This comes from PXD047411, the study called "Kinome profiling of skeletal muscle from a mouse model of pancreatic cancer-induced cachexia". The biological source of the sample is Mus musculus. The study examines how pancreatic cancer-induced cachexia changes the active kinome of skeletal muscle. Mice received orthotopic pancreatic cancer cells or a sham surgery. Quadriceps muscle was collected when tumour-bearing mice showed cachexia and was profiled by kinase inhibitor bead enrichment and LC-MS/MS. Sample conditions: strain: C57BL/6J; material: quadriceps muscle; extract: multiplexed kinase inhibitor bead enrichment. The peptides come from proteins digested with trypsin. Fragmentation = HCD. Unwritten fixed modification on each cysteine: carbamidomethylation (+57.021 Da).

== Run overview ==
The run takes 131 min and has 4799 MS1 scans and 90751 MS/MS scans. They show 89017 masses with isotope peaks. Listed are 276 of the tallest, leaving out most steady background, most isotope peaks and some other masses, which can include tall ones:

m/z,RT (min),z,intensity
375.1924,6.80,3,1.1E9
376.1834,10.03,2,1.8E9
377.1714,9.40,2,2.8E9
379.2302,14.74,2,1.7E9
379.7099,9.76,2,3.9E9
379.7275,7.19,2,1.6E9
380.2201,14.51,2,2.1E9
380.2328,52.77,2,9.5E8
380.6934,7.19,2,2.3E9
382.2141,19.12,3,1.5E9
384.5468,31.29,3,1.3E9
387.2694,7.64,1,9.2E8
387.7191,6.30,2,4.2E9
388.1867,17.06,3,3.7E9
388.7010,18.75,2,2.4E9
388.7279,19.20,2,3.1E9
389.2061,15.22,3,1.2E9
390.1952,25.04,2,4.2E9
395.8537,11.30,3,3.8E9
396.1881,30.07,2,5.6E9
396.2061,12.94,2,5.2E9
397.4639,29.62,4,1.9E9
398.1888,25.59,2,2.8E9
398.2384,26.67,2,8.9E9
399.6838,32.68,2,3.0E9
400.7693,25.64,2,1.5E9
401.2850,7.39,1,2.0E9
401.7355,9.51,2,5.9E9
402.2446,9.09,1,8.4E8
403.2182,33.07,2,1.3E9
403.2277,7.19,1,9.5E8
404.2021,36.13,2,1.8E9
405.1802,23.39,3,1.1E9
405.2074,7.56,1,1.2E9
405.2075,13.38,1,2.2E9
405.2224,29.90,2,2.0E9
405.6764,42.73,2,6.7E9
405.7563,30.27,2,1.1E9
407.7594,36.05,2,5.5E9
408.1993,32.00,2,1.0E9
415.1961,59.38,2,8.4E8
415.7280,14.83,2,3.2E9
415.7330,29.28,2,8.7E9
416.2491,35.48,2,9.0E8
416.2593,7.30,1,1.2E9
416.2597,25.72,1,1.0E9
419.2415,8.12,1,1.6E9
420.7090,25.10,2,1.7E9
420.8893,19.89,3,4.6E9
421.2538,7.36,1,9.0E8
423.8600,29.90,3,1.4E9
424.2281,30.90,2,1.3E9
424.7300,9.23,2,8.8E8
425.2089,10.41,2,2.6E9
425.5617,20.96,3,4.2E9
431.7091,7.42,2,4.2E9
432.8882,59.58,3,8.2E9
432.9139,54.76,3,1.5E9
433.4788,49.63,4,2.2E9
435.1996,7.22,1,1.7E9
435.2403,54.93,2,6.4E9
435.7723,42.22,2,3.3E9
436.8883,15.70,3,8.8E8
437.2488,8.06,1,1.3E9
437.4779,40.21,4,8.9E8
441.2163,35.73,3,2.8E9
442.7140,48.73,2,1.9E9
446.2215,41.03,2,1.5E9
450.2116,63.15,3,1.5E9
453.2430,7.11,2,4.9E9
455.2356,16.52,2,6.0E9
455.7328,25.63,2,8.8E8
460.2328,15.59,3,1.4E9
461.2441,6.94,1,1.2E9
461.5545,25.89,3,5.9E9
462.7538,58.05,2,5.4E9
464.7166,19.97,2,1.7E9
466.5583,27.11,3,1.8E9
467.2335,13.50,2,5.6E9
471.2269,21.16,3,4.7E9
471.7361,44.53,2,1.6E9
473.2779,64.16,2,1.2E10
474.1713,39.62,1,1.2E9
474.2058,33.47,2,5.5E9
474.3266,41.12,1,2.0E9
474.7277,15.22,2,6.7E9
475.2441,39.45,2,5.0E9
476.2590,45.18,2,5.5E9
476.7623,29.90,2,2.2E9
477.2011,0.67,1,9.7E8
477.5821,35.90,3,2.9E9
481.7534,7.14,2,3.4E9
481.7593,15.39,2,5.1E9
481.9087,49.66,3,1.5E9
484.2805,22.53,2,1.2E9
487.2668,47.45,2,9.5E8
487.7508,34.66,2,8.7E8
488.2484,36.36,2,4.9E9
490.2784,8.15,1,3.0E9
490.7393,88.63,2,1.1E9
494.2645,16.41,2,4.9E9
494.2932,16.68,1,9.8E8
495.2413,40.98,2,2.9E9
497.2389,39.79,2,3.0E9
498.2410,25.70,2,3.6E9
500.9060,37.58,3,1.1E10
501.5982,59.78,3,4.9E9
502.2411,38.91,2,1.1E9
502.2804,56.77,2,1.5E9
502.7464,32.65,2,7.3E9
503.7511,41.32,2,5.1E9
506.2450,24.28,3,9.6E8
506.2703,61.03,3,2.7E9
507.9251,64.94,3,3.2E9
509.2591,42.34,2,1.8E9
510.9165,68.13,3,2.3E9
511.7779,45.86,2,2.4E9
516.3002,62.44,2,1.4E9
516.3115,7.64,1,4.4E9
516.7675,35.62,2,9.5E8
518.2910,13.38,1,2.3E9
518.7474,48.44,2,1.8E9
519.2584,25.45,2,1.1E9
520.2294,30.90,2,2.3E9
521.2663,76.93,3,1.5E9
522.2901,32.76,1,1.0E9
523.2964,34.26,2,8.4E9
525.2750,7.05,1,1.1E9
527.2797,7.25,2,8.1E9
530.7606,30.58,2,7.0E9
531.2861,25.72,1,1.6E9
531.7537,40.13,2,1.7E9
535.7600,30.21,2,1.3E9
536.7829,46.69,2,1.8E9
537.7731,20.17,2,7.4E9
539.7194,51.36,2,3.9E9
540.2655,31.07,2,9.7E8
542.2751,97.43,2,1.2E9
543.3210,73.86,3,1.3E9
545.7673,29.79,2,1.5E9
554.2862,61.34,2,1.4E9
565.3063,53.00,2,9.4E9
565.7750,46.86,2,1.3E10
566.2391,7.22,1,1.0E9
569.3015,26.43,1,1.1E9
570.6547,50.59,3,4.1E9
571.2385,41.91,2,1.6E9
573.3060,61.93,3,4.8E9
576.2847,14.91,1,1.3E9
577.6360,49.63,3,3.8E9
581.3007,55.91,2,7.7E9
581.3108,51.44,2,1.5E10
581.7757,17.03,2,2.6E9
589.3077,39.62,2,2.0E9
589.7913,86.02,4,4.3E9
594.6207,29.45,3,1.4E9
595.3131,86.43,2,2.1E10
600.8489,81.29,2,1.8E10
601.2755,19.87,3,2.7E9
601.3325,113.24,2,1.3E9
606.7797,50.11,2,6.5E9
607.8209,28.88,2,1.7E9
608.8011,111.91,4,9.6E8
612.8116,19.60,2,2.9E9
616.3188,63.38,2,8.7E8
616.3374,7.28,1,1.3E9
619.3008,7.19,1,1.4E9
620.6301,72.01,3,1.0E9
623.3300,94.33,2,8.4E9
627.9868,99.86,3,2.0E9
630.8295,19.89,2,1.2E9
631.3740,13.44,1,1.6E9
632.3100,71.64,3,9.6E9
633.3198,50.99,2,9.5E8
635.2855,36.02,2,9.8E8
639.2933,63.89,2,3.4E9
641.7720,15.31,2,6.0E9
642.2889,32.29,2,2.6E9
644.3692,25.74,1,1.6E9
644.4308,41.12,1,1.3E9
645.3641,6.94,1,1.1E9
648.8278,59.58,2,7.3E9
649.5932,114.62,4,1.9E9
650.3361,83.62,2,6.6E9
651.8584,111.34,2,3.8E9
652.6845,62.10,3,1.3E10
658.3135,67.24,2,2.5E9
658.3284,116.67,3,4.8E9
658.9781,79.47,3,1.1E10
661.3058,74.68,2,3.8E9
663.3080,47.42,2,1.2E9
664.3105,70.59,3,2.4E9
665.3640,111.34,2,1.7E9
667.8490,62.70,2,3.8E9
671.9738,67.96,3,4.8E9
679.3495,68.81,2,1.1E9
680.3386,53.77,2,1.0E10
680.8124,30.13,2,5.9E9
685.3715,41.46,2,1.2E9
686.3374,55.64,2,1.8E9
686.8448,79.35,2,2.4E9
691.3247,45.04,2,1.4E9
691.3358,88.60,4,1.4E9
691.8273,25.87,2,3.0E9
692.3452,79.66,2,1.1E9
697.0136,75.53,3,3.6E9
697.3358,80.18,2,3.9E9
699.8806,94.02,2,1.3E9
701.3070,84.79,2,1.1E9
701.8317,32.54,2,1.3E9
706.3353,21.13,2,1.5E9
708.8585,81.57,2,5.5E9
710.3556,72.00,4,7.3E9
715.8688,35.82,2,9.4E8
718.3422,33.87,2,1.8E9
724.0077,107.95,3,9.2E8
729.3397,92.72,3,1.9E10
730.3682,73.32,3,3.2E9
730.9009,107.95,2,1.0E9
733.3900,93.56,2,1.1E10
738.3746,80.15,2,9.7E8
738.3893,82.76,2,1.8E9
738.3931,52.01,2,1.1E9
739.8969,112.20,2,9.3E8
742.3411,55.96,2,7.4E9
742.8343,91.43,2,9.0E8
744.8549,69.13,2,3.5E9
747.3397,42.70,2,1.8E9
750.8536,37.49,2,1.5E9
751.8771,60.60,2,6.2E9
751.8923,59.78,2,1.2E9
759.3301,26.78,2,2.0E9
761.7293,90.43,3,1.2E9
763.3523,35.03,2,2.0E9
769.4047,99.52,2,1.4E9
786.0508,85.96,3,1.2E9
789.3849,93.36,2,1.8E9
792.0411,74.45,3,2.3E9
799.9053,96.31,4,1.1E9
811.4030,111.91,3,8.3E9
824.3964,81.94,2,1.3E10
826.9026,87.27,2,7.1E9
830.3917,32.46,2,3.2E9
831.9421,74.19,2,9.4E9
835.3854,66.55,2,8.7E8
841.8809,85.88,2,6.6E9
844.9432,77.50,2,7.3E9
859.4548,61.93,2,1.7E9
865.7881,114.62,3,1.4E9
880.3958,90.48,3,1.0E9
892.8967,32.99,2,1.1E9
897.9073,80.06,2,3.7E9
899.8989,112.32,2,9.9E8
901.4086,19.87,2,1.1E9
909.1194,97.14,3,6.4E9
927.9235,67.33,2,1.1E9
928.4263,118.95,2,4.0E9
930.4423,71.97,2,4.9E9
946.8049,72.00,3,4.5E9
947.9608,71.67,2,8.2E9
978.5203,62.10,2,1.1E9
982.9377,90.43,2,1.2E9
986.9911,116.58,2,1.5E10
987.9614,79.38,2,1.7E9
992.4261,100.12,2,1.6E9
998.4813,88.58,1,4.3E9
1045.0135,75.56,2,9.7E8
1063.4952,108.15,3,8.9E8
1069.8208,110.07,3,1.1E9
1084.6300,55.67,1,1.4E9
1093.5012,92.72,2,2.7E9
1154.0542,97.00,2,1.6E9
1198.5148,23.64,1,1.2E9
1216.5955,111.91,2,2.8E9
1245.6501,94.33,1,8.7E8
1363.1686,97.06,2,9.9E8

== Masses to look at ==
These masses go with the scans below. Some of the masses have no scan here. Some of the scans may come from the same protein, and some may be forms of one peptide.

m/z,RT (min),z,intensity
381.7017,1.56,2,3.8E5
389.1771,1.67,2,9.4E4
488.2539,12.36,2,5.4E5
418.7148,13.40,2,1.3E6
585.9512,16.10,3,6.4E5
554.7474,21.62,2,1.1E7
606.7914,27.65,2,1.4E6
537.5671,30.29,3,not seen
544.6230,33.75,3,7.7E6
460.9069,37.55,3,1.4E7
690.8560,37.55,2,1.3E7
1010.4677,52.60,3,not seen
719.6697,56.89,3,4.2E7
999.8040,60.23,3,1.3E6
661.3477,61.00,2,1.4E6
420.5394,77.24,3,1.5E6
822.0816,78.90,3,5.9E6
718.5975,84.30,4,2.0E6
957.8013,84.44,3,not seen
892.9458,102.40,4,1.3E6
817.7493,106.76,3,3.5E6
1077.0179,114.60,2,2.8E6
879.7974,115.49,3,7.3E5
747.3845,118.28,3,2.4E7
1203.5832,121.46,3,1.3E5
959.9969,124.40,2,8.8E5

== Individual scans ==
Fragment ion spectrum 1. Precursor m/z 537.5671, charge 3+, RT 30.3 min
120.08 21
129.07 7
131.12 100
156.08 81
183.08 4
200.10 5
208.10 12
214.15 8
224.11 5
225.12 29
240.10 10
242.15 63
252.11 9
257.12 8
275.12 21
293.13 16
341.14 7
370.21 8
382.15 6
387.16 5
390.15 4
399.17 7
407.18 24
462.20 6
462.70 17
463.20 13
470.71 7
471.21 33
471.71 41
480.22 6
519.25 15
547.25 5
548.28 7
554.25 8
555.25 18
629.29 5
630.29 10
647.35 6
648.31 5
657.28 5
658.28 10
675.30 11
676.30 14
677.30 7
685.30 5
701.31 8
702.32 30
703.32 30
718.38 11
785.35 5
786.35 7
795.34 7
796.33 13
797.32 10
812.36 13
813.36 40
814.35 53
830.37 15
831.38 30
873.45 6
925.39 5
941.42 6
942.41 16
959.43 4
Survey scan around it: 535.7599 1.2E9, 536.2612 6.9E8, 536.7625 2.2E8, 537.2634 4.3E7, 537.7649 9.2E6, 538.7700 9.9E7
Top hit: QLQDAEQEMEEMK at M+2, uncertain, 40%
Protein: Golgb1 protein (Golgb1, B2RWW2), if the peptide is right
Fragment matches:
| m/z | ion |
|---|---|
| 242.15 | b2 |
| 225.12 | b2-NH3 |
| 462.70 | y7++ |
| 942.41 | b8 |
| 796.33 | y6 |
| 214.15 | a2 |
| 370.21 | b3 |
| 925.39 | b8-NH3 |
| 390.15 | y6-NH3++ |

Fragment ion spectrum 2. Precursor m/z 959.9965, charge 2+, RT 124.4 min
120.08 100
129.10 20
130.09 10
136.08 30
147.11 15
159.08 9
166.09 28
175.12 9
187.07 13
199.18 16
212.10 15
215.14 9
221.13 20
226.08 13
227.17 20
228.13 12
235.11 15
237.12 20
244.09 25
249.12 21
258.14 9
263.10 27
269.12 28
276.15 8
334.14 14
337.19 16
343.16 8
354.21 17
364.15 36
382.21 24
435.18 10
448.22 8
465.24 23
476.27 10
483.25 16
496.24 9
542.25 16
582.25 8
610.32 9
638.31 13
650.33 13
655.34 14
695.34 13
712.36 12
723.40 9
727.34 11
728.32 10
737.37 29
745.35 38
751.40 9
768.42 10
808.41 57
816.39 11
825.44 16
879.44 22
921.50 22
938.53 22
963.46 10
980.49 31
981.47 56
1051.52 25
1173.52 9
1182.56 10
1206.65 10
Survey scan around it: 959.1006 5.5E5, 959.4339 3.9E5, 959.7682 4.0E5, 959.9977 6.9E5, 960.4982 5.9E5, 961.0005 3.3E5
Top hit: ILAQDNLGLPNGLTFDAF, probable, 90%
Protein: Nidogen-1 (Nid1, P10493)
Fragment matches:
| m/z | ion |
|---|---|
| 120.08 | Imm-F |
| 808.41 | b8-NH3 |
| 981.47 | y9 |
| 364.15 | internal TFD |
| 269.12 | internal PNG |
| 166.09 | y1 |
| 382.21 | internal GLPN |
| 938.53 | b9 |
| 921.50 | b9-NH3 |
| 237.12 | y2 |
| 227.17 | b2 |
| 483.25 | internal PNGLT |
| 199.18 | a2 |
| 825.44 | b8 |
| 334.14 | y3-H2O |
| 655.34 | b6 |
| 695.34 | y6-H2O |
| 638.31 | b6-NH3 |
| 963.46 | y9-H2O |
| 435.18 | internal TFDA |
| 768.42 | b7 |
| 1206.65 | b12 |
| 751.40 | b7-NH3 |
| 343.16 | internal DNL |
| 582.25 | y5-H2O |

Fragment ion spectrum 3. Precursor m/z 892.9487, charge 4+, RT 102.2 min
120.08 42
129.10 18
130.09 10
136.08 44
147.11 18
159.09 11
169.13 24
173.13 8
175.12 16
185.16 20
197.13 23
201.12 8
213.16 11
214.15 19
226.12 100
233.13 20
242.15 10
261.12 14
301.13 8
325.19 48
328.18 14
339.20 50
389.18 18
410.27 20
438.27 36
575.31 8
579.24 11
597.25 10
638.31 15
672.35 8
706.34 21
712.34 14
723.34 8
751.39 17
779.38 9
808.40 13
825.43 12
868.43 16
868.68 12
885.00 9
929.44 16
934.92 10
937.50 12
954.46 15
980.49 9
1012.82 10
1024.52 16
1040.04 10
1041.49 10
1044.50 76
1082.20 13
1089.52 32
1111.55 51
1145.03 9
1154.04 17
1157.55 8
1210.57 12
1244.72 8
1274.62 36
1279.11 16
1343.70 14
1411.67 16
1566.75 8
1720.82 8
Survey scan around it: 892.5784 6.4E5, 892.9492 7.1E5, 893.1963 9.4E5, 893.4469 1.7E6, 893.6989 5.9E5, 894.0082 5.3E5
Top hit: VPQIPYGASVHIEPYTELYHYSSSVITSSSTR, probable, 90%
Protein: Nidogen-1 (Nid1, P10493)
Fragment matches:
| m/z | ion |
|---|---|
| 226.12 | internal PQ |
| 1044.50 | y28+++ |
| 1111.55 | y11 |
| 339.20 | internal PQI |
| 325.19 | b3 |
| 136.08 | Imm-Y |
| 438.27 | b4 |
| 1274.62 | y12 |
| 1089.52 | y19++ |
| 169.13 | a2 |
| 197.13 | b2 |
| 706.34 | y13++ |
| 410.27 | a4 |
| 233.13 | internal PY-CO |
| 185.16 | internal VI-CO |
| 214.15 | internal QI-CO |
| 389.18 | internal PYGA |
| 751.39 | y7 |
| 1154.04 | y20++ |
| 1279.11 | y22++ |
| 1411.67 | y13 |
| 175.12 | y1 |
| 1024.52 | y10 |
| 638.31 | y6 |
| 261.12 | internal PY |
| 1082.20 | y29+++ |
| 1210.57 | y21++ |
| 937.50 | y9 |
| 213.16 | internal VI |
| 242.15 | internal QI |
| 1145.03 | y20-H2O++ |
| 301.13 | internal YH |
| 575.31 | b11++ |

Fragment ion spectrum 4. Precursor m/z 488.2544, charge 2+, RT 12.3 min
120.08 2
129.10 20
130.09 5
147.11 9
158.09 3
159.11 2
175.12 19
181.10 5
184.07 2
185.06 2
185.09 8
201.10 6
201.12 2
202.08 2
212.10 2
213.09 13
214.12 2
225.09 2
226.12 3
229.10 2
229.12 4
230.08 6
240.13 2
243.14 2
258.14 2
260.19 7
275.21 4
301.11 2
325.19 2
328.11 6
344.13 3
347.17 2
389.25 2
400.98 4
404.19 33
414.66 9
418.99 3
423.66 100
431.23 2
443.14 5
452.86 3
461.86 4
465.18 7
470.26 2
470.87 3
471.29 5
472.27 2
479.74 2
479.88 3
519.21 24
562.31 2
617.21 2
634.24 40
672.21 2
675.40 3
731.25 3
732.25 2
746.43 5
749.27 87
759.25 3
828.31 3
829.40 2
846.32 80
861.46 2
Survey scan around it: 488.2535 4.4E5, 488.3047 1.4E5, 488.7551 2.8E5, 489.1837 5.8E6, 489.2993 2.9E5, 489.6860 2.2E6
Top hit: none found

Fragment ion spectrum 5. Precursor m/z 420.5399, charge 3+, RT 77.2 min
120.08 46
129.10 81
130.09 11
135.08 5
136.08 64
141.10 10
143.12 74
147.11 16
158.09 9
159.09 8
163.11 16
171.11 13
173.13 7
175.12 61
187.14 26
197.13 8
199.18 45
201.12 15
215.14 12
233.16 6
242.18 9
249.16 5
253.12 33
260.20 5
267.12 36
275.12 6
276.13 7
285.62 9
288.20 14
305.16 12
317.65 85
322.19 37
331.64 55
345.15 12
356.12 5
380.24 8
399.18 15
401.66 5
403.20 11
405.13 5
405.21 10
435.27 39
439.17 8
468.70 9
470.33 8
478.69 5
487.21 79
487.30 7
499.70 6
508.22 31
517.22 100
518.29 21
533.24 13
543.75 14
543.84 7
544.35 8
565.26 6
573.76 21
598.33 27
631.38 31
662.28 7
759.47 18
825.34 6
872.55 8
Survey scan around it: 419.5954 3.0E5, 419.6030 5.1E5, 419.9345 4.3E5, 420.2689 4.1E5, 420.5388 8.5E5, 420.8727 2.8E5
Top hit: ILELEEENDR, uncertain, 50%
Protein: Golgb1 protein (Golgb1, B2RWW2), if the peptide is right
Fragment matches:
| m/z | ion |
|---|---|
| 517.22 | y8++ |
| 175.12 | y1 |
| 331.64 | y5++ |
| 199.18 | a2 |
| 267.12 | y4++ |
| 508.22 | y8-H2O++ |
| 598.33 | b5 |
| 573.76 | y9++ |
| 533.24 | y4 |
| 345.15 | y8+++ |
| 158.09 | y1-NH3 |
| 662.28 | y5 |
| 565.26 | y9-NH3++ |

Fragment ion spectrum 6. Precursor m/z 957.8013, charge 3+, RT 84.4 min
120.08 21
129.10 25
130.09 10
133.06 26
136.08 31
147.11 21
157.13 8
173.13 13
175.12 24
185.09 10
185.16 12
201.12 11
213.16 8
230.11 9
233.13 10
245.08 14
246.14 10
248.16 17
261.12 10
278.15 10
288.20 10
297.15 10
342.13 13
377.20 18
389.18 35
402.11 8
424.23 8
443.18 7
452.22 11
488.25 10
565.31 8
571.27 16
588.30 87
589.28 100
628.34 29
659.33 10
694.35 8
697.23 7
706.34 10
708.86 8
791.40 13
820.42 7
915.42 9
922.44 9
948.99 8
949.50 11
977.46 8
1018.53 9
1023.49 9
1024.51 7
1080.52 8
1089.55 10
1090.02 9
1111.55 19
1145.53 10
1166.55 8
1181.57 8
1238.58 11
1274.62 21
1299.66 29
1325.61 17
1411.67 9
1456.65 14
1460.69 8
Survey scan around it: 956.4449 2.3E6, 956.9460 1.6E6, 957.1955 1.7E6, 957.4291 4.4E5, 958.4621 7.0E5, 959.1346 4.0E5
Against scan 3, this peptide measures about 697.38 Da lighter. The peaks in common include that scan's y1, y10, y11, y12, y13 and y13++.
Top hit: GASVHIEPYTELYHYSSSVITSSSTR, probable, 90%
Protein: Nidogen-1 (Nid1, P10493)
Fragment matches:
| m/z | ion |
|---|---|
| 136.08 | Imm-Y |
| 175.12 | y1 |
| 1274.62 | y12 |
| 1111.55 | y11 |
| 791.40 | b8 |
| 452.22 | b5 |
| 706.34 | y13++ |
| 297.15 | b4-H2O |
| 1145.53 | y20-NH3++ |
| 915.42 | b16-H2O++ |
| 1411.67 | y13 |
| 1080.52 | y19-H2O++ |
| 1166.55 | b11-H2O |
| 694.35 | b7 |
| 1460.69 | b13 |
| 565.31 | b6 |
| 424.23 | a5 |
| 1024.51 | y10 |

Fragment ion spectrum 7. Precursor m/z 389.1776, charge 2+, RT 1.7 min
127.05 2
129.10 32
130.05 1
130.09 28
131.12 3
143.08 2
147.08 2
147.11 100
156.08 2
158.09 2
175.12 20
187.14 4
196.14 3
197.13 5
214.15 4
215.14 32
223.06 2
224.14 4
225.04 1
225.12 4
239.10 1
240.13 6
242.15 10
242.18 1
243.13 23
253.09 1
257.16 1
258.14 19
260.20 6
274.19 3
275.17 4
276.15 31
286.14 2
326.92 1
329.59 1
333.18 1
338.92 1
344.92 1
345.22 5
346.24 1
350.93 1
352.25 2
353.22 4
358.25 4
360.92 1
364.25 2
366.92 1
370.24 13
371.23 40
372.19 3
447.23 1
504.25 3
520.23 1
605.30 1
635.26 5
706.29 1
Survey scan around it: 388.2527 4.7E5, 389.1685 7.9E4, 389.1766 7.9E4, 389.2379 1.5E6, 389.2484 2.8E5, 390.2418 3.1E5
Top hit: GDTGNTGR, probable, 90%
Protein: Collagen alpha-2(I) chain (Col1a2, Q01149)
Fragment matches:
| m/z | ion |
|---|---|
| 175.12 | y1 |
| 504.25 | y5 |
| 158.09 | y1-NH3 |
| 605.30 | y6 |
| 447.23 | y4 |
| 333.18 | y3 |

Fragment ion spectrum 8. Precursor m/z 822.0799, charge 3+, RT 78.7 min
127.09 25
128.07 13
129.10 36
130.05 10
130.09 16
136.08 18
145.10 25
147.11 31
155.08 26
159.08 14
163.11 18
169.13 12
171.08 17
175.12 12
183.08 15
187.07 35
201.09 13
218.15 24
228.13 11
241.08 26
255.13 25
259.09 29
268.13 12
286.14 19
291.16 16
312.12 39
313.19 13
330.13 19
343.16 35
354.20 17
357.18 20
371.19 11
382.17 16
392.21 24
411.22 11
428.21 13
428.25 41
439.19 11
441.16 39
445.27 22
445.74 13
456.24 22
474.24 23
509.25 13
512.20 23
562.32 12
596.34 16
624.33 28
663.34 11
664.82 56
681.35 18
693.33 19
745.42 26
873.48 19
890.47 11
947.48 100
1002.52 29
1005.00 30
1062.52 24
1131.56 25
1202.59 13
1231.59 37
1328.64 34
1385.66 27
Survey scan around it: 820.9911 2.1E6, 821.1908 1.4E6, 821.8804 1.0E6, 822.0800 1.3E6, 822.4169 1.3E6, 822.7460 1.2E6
Top hit: unknown

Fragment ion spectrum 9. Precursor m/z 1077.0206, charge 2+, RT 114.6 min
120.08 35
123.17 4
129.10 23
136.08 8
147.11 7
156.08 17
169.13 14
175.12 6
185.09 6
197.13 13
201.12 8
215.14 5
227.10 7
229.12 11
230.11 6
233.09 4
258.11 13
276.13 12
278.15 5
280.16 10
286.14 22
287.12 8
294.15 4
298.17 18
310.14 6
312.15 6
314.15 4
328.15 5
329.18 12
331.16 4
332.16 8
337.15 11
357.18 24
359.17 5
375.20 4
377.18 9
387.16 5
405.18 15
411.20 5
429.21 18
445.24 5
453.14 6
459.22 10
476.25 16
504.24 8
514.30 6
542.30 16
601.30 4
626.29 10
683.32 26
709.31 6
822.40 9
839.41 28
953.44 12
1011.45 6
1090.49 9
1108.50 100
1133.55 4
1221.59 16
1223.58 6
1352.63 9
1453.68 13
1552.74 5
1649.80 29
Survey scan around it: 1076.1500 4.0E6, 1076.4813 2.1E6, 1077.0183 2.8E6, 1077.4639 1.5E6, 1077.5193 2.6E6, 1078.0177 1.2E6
Top hit: VEGAFPVTMLPGDGVGPELMH, secure, 99%
Protein: Isocitrate dehydrogenase [NAD] subunit, mitochondrial (Idh3b, Q91VA7)
Fragment matches:
| m/z | ion |
|---|---|
| 1108.50 | y11 |
| 120.08 | Imm-F |
| 1649.80 | y16 |
| 839.41 | y8 |
| 683.32 | y6 |
| 357.18 | b4 |
| 286.14 | b3 |
| 429.21 | internal PVTM |
| 298.17 | internal PVT |
| 156.08 | y1 |
| 1221.59 | y12 |
| 476.25 | a5 |
| 542.30 | internal PVTML |
| 405.18 | internal EGAF |
| 169.13 | internal PV-CO |
| 1453.68 | y14 |
| 258.11 | internal EGA |
| 197.13 | internal PV |
| 329.18 | a4 |
| 276.13 | internal GAF |
| 229.12 | b2 |
| 626.29 | y5 |
| 280.16 | internal PVT-H2O |
| 1352.63 | y13 |
| 1090.49 | y11-H2O |
| 201.12 | a2 |
| 287.12 | y2 |
| 504.24 | b5 |
| 227.10 | internal PE |
| 1011.45 | y10 |
| 1552.74 | y15 |
| 445.24 | internal FPVT |
| 601.30 | b6 |
| 233.09 | internal TM |

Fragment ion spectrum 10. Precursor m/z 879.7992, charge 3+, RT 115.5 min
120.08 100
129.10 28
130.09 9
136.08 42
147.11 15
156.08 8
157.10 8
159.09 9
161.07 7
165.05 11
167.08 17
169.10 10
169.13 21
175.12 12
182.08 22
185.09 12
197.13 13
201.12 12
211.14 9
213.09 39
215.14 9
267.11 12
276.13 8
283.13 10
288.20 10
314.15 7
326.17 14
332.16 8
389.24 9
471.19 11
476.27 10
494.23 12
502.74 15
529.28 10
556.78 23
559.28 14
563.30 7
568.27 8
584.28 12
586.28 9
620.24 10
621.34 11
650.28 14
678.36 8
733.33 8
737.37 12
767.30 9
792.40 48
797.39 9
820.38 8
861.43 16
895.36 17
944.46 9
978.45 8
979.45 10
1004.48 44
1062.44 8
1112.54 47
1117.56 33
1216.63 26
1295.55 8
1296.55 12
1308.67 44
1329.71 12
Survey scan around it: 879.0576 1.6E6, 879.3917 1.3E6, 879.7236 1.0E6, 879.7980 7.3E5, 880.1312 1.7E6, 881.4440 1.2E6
Top hit: HIADLAGNPDLVLPVPAFNVINGGSH, secure, 99%
Protein: Beta-enolase (Eno3, P21550)
Fragment matches:
| m/z | ion |
|---|---|
| 120.08 | Imm-F |
| 792.40 | b8 |
| 1112.54 | y11 |
| 1308.67 | y13 |
| 1004.48 | b10 |
| 213.09 | internal PD |
| 1117.56 | b11 |
| 1216.63 | b12 |
| 556.78 | y11++ |
| 169.13 | internal PV-CO |
| 502.74 | b10++ |
| 326.17 | internal PDL |
| 559.28 | b11++ |
| 197.13 | internal PV |
| 1329.71 | b13 |
| 494.23 | b10-NH3++ |
| 584.28 | y6 |
| 185.09 | internal PD-CO |
| 621.34 | b6 |
| 471.19 | y5 |
| 169.10 | internal PA |
| 529.28 | internal PAFNV |
| 944.46 | y9 |
| 797.39 | y8 |
| 211.14 | internal LP |
| 156.08 | y1 |
| 678.36 | b7 |

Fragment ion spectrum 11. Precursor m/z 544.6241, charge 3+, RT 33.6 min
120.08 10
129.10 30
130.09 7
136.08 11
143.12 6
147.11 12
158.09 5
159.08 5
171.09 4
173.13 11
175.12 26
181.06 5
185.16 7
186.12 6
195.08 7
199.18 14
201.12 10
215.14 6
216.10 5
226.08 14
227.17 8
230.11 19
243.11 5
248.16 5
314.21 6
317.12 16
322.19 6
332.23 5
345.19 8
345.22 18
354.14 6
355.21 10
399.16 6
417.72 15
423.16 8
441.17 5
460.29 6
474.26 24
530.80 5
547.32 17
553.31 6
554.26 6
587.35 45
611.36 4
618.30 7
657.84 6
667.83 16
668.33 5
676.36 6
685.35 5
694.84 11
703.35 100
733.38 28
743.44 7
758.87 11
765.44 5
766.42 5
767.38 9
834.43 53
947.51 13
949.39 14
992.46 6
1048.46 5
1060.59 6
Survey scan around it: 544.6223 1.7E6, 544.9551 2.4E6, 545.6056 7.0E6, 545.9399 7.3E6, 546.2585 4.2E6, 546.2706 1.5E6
Top hit: QTISEKEVELEGIR at M+1, favoured, 75%
Protein: Golgb1 protein (Golgb1, B2RWW2), if the peptide is right
Fragment matches:
| m/z | ion |
|---|---|
| 587.35 | y5 |
| 175.12 | y1 |
| 474.26 | y4 |
| 230.11 | b2 |
| 345.22 | y3 |
| 158.09 | y1-NH3 |

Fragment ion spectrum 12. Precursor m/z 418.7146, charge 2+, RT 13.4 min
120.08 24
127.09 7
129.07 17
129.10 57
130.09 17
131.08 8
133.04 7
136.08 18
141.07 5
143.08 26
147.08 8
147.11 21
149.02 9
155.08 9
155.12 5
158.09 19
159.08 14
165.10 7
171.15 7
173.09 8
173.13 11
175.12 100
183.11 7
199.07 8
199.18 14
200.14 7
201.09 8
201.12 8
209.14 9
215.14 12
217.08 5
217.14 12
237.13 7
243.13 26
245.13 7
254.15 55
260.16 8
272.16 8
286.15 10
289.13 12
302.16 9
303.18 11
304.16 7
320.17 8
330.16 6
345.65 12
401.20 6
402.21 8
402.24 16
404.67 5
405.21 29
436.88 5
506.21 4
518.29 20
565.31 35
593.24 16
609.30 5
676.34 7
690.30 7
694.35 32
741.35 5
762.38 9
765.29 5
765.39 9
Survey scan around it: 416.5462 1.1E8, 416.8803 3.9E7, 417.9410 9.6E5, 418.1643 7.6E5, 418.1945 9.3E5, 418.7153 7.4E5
Top hit: AAEYVQR, secure, 99%
Protein: Nidogen-1 (Nid1, P10493)
Fragment matches:
| m/z | ion |
|---|---|
| 175.12 | y1 |
| 565.31 | y4 |
| 694.35 | y5 |
| 143.08 | b2 |
| 158.09 | y1-NH3 |
| 136.08 | Imm-Y |
| 402.24 | y3 |
| 303.18 | y2 |
| 286.15 | y2-NH3 |
| 765.39 | y6 |
| 676.34 | y5-H2O |

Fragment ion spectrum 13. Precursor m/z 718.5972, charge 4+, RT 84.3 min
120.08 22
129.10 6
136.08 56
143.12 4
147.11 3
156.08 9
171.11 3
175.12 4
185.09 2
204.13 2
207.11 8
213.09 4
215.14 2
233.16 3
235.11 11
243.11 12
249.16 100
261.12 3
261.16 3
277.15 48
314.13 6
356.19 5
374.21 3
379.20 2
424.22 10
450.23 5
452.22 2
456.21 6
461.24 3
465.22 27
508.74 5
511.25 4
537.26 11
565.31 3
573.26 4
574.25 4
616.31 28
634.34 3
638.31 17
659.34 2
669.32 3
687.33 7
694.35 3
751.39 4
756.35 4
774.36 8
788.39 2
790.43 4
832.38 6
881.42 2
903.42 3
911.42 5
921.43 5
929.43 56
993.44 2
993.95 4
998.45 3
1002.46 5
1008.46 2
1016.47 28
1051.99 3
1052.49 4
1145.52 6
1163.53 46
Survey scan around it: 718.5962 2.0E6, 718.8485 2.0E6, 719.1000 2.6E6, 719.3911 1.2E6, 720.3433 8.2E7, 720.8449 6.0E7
The same neutral mass as scan 6, in a different charge state and at about the same time. Recurring here: scan 6's b5, b6, b7 and y1.
Top hit: GASVHIEPYTELYHYSSSVITSSSTR, probable, 90%
Protein: Nidogen-1 (Nid1, P10493)
Fragment matches:
| m/z | ion |
|---|---|
| 136.08 | Imm-Y |
| 638.31 | y6 |
| 537.26 | y5 |
| 1145.52 | y20-NH3++ |
| 1002.46 | b18-H2O++ |
| 450.23 | y4 |
| 751.39 | y7 |
| 1052.49 | b19-H2O++ 13C |
| 175.12 | y1 |
| 694.35 | b7 |
| 1051.99 | b19-H2O++ |
| 565.31 | b6 |
| 452.22 | b5 |

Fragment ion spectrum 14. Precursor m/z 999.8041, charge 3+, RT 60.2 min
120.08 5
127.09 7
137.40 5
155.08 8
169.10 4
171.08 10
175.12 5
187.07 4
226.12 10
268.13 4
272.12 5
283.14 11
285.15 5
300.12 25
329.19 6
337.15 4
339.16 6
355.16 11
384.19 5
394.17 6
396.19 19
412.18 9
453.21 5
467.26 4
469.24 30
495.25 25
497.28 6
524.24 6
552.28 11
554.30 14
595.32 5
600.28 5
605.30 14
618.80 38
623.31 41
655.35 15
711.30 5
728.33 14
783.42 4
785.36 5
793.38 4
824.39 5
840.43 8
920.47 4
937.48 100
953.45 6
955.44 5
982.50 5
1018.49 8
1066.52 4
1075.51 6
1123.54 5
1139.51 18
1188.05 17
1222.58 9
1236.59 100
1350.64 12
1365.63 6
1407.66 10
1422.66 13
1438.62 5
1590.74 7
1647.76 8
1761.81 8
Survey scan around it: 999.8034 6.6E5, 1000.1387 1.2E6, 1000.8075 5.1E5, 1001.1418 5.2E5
Top hit: GPP[Oxidation]GAVGAP[Oxidation]GPQGFQGPAGEP[Oxidation]GEPGQTGPAGPR, favoured, 70%
Protein: Collagen alpha-2(I) chain (Col1a2, Q01149), if the peptide is right
Fragment matches:
| m/z | ion |
|---|---|
| 1236.59 | y13 |
| 937.48 | y10 |
| 623.31 | b8 |
| 618.80 | y13++ |
| 469.24 | y10++ |
| 300.12 | internal GEP[Oxidation] |
| 495.25 | b6 |
| 396.19 | b5 |
| 1188.05 | y25++ |
| 655.35 | y7 |
| 605.30 | b8-H2O |
| 554.30 | y6 |
| 1422.66 | y15 |
| 1350.64 | b15 |
| 283.14 | internal GPQ |
| 355.16 | internal PAGE |
| 552.28 | b7 |
| 171.08 | internal P[Oxidation]G |
| 226.12 | internal PQ |
| 1407.66 | b16 |
| 1222.58 | b14 |
| 412.18 | internal EPGQ |
| 155.08 | b2 |
| 1647.76 | y18 |
| 840.43 | y9 |
| 1018.49 | b12 |
| 1761.81 | b20 |
| 1590.74 | y17 |
| 127.09 | a2 |
| 1365.63 | y14 |
| 497.28 | y5 |
| 1075.51 | b13 |
| 329.19 | y3 |
| 953.45 | y20-NH3++ |
| 339.16 | internal PP[Oxidation]GA |
| 175.12 | y1 |
| 600.28 | internal P[Oxidation]GPQGF |
| 824.39 | y18++ |
| 1123.54 | y12 |
| 595.32 | a8 |
| 120.08 | Imm-F |
| 384.19 | internal PGQT |
| 453.21 | internal P[Oxidation]GPQG |
| 285.15 | internal GAVG |
| 467.26 | a6 |
| 169.10 | internal PA |
| 268.13 | b3 |
| 187.07 | internal GE |
| 1066.52 | y11 |
| 793.38 | b10 |

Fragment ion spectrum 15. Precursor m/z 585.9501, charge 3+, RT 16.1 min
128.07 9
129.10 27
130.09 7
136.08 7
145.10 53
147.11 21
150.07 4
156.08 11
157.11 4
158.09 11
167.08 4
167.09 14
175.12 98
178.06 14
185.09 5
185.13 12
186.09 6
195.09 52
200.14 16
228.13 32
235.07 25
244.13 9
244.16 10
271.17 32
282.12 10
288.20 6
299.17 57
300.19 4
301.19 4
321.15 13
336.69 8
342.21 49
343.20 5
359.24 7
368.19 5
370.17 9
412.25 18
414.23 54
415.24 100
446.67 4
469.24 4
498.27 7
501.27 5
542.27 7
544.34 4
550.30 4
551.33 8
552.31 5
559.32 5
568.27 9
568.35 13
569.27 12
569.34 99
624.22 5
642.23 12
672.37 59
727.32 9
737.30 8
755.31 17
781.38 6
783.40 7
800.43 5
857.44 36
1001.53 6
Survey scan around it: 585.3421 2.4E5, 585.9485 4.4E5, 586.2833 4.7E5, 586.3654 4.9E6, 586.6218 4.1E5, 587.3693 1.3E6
Top hit: GHSGM[Oxidation]DGLKGQP[Oxidation]GAQGVK, uncertain, 40%
Protein: Collagen alpha-2(I) chain (Col1a2, Q01149), if the peptide is right
Fragment matches:
| m/z | ion |
|---|---|
| 672.37 | y7 |
| 414.23 | y4-NH3 |
| 195.09 | b2 |
| 857.44 | y9 |
| 129.10 | y1-H2O |
| 147.11 | y1 |
| 167.09 | a2 |
| 282.12 | b3 |
| 727.32 | b15++ |
| 370.17 | internal QP[Oxidation]GA |
| 336.69 | y7++ |
| 130.09 | y1-NH3 |
| 783.40 | y8-NH3 |
| 781.38 | y16++ |
| 800.43 | y8 |
| 559.32 | y6 |

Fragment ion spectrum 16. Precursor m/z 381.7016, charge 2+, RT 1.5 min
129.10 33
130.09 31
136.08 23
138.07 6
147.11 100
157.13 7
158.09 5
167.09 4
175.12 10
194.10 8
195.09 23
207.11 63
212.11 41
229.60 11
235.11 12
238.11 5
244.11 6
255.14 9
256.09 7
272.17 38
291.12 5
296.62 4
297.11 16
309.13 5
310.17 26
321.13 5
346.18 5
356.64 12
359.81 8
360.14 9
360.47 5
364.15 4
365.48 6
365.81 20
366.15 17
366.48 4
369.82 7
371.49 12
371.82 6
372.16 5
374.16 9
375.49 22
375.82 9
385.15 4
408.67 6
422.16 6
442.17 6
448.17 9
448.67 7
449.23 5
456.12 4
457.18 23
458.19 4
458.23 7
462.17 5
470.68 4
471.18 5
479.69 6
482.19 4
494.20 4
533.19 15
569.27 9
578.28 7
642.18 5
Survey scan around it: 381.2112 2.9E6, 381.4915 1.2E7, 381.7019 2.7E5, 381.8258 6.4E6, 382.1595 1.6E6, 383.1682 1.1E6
Top hit: no peptide assigned

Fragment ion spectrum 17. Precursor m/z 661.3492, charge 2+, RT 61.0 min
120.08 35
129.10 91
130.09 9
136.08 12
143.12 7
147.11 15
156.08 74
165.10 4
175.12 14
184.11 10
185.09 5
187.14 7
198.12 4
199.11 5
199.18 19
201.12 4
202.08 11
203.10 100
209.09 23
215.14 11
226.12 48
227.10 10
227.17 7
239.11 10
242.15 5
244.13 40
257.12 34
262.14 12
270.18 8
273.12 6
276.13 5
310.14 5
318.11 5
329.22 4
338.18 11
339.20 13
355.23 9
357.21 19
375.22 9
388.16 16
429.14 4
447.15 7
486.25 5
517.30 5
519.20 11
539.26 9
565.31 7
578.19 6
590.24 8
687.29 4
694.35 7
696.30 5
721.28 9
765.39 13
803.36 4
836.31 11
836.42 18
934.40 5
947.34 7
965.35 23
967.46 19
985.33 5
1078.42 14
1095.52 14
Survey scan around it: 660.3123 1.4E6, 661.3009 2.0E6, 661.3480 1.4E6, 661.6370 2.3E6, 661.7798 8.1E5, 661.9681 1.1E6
Relative to scan 12, this peptide measures about 485.27 Da heavier. The peaks in common include scan 12's y1, y4, y5 and y6.
Top hit: IIQMAAEYVQR, secure, 99%
Protein: Nidogen-1 (Nid1, P10493)
Fragment matches:
| m/z | ion |
|---|---|
| 199.18 | a2 |
| 967.46 | y8 |
| 836.42 | y7 |
| 1095.52 | y9 |
| 175.12 | y1 |
| 765.39 | y6 |
| 136.08 | Imm-Y |
| 539.26 | y9-H2O++ |
| 355.23 | b3 |
| 694.35 | y5 |
| 227.17 | b2 |
| 565.31 | y4 |

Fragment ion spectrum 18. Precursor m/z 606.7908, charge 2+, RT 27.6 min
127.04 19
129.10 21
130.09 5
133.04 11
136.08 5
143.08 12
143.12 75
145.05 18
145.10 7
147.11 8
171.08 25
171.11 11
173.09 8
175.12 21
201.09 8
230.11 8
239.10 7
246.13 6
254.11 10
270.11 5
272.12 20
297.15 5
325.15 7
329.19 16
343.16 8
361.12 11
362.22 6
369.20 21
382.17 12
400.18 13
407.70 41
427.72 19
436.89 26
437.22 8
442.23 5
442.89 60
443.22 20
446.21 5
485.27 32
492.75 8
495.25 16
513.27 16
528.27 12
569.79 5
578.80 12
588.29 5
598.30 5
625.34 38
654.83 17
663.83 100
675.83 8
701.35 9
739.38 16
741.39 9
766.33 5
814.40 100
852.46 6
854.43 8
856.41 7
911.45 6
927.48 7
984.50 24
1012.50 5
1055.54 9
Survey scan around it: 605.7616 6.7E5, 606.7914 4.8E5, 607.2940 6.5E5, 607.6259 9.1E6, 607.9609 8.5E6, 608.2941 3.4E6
Top hit: AECLNPAQPGR, probable, 90%
Protein: Nidogen-1 (Nid1, P10493)
Fragment matches:
| m/z | ion |
|---|---|
| 625.34 | y6 |
| 175.12 | y1 |
| 329.19 | y3 |
| 739.38 | y7 |
| 361.12 | b3 |
| 133.04 | Imm-C(cam) |
| 173.09 | a2 |
| 201.09 | b2 |
| 852.46 | y8 |
| 1012.50 | y9 |

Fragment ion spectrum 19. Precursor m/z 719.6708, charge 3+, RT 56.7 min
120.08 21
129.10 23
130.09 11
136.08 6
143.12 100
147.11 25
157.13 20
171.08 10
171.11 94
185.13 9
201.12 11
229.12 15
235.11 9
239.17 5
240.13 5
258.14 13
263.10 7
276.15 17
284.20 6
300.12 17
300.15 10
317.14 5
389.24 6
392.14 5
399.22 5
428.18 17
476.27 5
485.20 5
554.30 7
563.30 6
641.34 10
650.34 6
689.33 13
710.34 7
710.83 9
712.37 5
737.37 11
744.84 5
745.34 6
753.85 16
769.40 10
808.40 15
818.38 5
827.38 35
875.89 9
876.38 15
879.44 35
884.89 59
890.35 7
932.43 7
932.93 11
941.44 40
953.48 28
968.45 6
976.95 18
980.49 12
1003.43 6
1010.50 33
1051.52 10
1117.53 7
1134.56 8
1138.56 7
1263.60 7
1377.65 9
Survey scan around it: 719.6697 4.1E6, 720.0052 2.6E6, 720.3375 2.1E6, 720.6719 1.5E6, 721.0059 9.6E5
Top hit: no confident match

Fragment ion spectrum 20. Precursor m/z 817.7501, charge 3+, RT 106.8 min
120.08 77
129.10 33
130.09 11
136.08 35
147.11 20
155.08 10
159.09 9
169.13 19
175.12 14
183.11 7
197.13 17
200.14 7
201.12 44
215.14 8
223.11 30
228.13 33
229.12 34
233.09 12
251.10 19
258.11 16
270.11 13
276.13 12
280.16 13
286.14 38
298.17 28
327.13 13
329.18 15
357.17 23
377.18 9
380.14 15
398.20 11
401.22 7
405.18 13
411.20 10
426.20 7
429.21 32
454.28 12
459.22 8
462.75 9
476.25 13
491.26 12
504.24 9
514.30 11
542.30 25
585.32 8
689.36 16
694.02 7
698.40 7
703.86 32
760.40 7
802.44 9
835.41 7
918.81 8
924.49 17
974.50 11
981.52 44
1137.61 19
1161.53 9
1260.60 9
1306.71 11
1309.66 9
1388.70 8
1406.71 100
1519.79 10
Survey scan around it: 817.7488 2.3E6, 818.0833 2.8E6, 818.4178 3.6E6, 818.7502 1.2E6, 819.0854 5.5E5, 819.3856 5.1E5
Compared with scan 9, the neutral mass is about 298.20 Da heavier. The peaks in common include that scan's b2, b3, b4 and b5. Moved by the same mass: that scan's y1 to 454.28 (y4 here), y2 to 585.32 (y5 here), y5 to 924.49 (y8 here), y6 to 981.52 (y9 here), y8 to 1137.61 (y11 here).
Top hit: VEGAFPVTMLPGDGVGPELMHAVK, secure, 99%
Protein: Isocitrate dehydrogenase [NAD] subunit, mitochondrial (Idh3b, Q91VA7)
Fragment matches:
| m/z | ion |
|---|---|
| 1406.71 | y14 |
| 120.08 | Imm-F |
| 201.12 | a2 |
| 981.52 | y9 |
| 286.14 | b3 |
| 229.12 | b2 |
| 129.10 | y1-H2O |
| 429.21 | internal PVTM |
| 703.86 | y14++ |
| 298.17 | internal PVT |
| 542.30 | internal PVTML |
| 357.17 | b4 |
| 147.11 | y1 |
| 1137.61 | y11 |
| 169.13 | internal PV-CO |
| 197.13 | internal PV |
| 924.49 | y8 |
| 258.11 | internal EGA |
| 329.18 | a4 |
| 476.25 | a5 |
| 327.13 | internal PGDG |
| 405.18 | internal EGAF |
| 270.11 | internal PGD |
| 280.16 | internal PVT-H2O |
| 454.28 | y4 |
| 491.26 | y9++ |
| 233.09 | internal TM |
| 276.13 | internal GAF |
| 974.50 | y19++ |
| 130.09 | y1-NH3 |
| 1519.79 | y15 |
| 155.08 | internal PG |
| 1309.66 | y13 |
| 462.75 | y8++ |
| 504.24 | b5 |
| 1388.70 | y14-H2O |
| 585.32 | y5 |
| 760.40 | y15++ |
| 426.20 | internal PGDGV |
| 698.40 | y6 |

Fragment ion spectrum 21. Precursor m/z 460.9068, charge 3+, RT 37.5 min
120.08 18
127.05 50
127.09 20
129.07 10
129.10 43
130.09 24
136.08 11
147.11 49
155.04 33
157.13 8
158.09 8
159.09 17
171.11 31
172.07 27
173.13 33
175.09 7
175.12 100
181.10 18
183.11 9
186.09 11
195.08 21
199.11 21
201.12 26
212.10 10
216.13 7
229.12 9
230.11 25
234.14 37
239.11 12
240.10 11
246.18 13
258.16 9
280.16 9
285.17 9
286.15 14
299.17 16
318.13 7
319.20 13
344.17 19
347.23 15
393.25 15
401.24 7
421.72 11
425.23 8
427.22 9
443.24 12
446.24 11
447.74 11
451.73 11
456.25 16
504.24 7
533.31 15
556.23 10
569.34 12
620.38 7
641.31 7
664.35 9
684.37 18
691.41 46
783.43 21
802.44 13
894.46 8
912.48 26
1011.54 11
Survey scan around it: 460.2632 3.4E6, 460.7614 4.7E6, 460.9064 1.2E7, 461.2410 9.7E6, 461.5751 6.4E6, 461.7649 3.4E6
Top hit: GNPTVEVDLHTAK, secure, 99%
Protein: Beta-enolase (Eno3, P21550)
Fragment matches:
| m/z | ion |
|---|---|
| 147.11 | y1 |
| 129.10 | y1-H2O |
| 155.04 | b2-NH3 |
| 172.07 | b2 |
| 201.12 | y2-NH3 |
| 912.48 | y8 |
| 130.09 | y1-NH3 |
| 783.43 | y7 |
| 684.37 | y6 |
| 456.25 | y4 |
| 319.20 | y3 |
| 569.34 | y5 |
| 1011.54 | y9 |
| 447.74 | y8-H2O++ |
| 427.22 | internal PTVE |
| 285.17 | y5++ |
| 894.46 | y8-H2O |
| 641.31 | internal PTVEVD |

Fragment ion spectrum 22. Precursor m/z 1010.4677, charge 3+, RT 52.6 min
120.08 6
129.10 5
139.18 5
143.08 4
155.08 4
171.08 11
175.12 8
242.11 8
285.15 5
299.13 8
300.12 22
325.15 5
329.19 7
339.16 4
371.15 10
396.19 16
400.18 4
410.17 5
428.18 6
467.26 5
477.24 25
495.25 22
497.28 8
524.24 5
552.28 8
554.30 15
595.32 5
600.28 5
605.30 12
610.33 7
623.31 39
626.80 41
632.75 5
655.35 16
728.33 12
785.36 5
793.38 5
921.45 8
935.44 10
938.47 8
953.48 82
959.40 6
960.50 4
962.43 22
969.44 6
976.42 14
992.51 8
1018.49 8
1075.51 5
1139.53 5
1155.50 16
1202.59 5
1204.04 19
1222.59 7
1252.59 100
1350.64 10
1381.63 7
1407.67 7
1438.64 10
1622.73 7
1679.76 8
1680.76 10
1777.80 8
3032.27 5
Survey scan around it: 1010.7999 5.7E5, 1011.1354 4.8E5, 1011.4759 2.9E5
Top hit: GPP[Oxidation]GAVGAP[Oxidation]GPQGFQGP[Oxidation]AGEP[Oxidation]GEP[Oxidation]GQTGPAGPR, favoured, 65%
Protein: Collagen alpha-2(I) chain (Col1a2, Q01149), if the peptide is right
Fragment matches:
| m/z | ion |
|---|---|
| 1252.59 | y13 |
| 953.48 | y10 |
| 626.80 | y13++ |
| 623.31 | b8 |
| 477.24 | y10++ |
| 495.25 | b6 |
| 300.12 | internal GEP[Oxidation] |
| 1204.04 | y25++ |
| 655.35 | y7 |
| 396.19 | b5 |
| 554.30 | y6 |
| 605.30 | b8-H2O |
| 171.08 | internal P[Oxidation]G |
| 1350.64 | b15 |
| 1438.64 | y15 |
| 371.15 | internal P[Oxidation]AGE |
| 1680.76 | y18 13C |
| 1777.80 | b20 |
| 299.13 | internal QGP[Oxidation] |
| 1679.76 | y18 |
| 497.28 | y5 |
| 242.11 | internal P[Oxidation]GA |
| 1018.49 | b12 |
| 552.28 | b7 |
| 175.12 | y1 |
| 1622.73 | y17 |
| 1407.67 | b16 |
| 329.19 | y3 |
| 1222.59 | b14 |
| 1381.63 | y14 |
| 969.44 | y20-NH3++ |
| 428.18 | internal EP[Oxidation]GQ |
| 120.08 | Imm-F |
| 467.26 | a6 |
| 600.28 | internal P[Oxidation]GPQGF |
| 793.38 | b10 |
| 595.32 | a8 |
| 1075.51 | b13 |
| 1139.53 | y12 |
| 285.15 | internal GAVG |
| 325.15 | b4 |
| 143.08 | internal P[Oxidation]G-CO |
| 400.18 | internal P[Oxidation]GQT |
| 155.08 | b2 |
| 339.16 | internal PP[Oxidation]GA |

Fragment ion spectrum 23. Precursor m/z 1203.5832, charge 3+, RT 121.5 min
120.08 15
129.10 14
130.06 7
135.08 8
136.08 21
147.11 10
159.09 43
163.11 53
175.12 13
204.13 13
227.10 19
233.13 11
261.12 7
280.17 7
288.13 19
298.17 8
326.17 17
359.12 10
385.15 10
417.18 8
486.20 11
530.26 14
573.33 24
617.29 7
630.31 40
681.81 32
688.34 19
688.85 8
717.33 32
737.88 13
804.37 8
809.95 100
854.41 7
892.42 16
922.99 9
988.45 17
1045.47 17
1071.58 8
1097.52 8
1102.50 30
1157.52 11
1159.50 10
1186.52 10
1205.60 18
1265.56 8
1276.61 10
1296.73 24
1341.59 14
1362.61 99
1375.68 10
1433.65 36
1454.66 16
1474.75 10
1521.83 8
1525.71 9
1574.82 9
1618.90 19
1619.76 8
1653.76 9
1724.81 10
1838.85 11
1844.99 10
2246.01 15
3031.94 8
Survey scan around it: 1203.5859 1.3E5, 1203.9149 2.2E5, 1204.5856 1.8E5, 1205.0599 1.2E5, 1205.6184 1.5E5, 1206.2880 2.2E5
Top hit: GFPEVSFQPTSVVVVTWESVAPYGGPSSSPAEEGK, secure, 99%
Protein: Nidogen-1 (Nid1, P10493)
Fragment matches:
| m/z | ion |
|---|---|
| 1362.61 | y14 |
| 159.09 | Imm-W |
| 630.31 | y6 |
| 1433.65 | y15 |
| 717.33 | y7 |
| 681.81 | y14++ |
| 1102.50 | y12 |
| 136.08 | Imm-Y |
| 288.13 | internal TW |
| 227.10 | internal PE |
| 988.45 | y10 |
| 1045.47 | y11 |
| 326.17 | internal PEV |
| 892.42 | b8 |
| 120.08 | Imm-F |
| 530.26 | b5 |
| 129.10 | y1-H2O |
| 204.13 | y2 |
| 233.13 | internal PY-CO |
| 1375.68 | b13 |
| 147.11 | y1 |
| 1276.61 | b12 |
| 1474.75 | b14 |
| 1619.76 | y17 |
| 804.37 | y8 |
| 417.18 | internal TWE |
| 1265.56 | y13 |
| 261.12 | internal PY |
| 617.29 | b6 |

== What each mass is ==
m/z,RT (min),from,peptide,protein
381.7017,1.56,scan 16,unknown,-
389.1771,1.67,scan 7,GDTGNTGR,Col1a2
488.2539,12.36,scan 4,unknown,-
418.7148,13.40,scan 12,AAEYVQR,Nid1
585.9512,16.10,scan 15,GHSGM[Oxidation]DGLKGQP[Oxidation]GAQGVK (only a guess),"Col1a2, if the peptide is right"
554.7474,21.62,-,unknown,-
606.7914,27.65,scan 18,AECLNPAQPGR,Nid1
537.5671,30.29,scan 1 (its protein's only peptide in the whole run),QLQDAEQEMEEMK at M+2 (only a guess),"Golgb1, if the peptide is right (rests on one peptide)"
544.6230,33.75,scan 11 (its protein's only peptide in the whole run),QTISEKEVELEGIR at M+1 (uncertain),"Golgb1, if the peptide is right (rests on one peptide)"
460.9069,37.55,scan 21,GNPTVEVDLHTAK,Eno3
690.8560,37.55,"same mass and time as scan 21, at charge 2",GNPTVEVDLHTAK,Eno3
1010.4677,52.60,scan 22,GPP[Oxidation]GAVGAP[Oxidation]GPQGFQGP[Oxidation]AGEP[Oxidation]GEP[Oxidation]GQTGPAGPR (uncertain),"Col1a2, if the peptide is right"
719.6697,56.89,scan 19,unknown,-
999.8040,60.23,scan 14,GPP[Oxidation]GAVGAP[Oxidation]GPQGFQGPAGEP[Oxidation]GEPGQTGPAGPR (uncertain),"Col1a2, if the peptide is right"
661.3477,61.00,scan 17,IIQMAAEYVQR,Nid1
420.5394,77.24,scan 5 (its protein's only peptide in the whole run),ILELEEENDR (only a guess),"Golgb1, if the peptide is right (rests on one peptide)"
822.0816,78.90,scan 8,unknown,-
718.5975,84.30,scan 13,GASVHIEPYTELYHYSSSVITSSSTR,Nid1
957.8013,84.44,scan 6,GASVHIEPYTELYHYSSSVITSSSTR,Nid1
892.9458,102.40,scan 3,VPQIPYGASVHIEPYTELYHYSSSVITSSSTR,Nid1
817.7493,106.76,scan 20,VEGAFPVTMLPGDGVGPELMHAVK,Idh3b
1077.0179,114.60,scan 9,VEGAFPVTMLPGDGVGPELMH,Idh3b
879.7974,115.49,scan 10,HIADLAGNPDLVLPVPAFNVINGGSH,Eno3
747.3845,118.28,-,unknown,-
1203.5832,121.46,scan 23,GFPEVSFQPTSVVVVTWESVAPYGGPSSSPAEEGK,Nid1
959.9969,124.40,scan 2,ILAQDNLGLPNGLTFDAF,Nid1

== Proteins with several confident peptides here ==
- Scans 2, 3, 6, 12, 13, 17, 18 and 23: 7 peptides of Nidogen-1 (Nid1, P10493). These scans cover residues 130-175, 554-585, 1100-1117 and 1131-1141 of its 1245 residues.
- Scans 9 and 20: 2 peptides of Isocitrate dehydrogenase [NAD] subunit, mitochondrial (Idh3b, Q91VA7). These scans cover residues 44-67 of its 384 residues.
- Scans 10 and 21: 2 peptides of Beta-enolase (Eno3, P21550). These scans cover residues 16-28 and 133-158 of its 434 residues.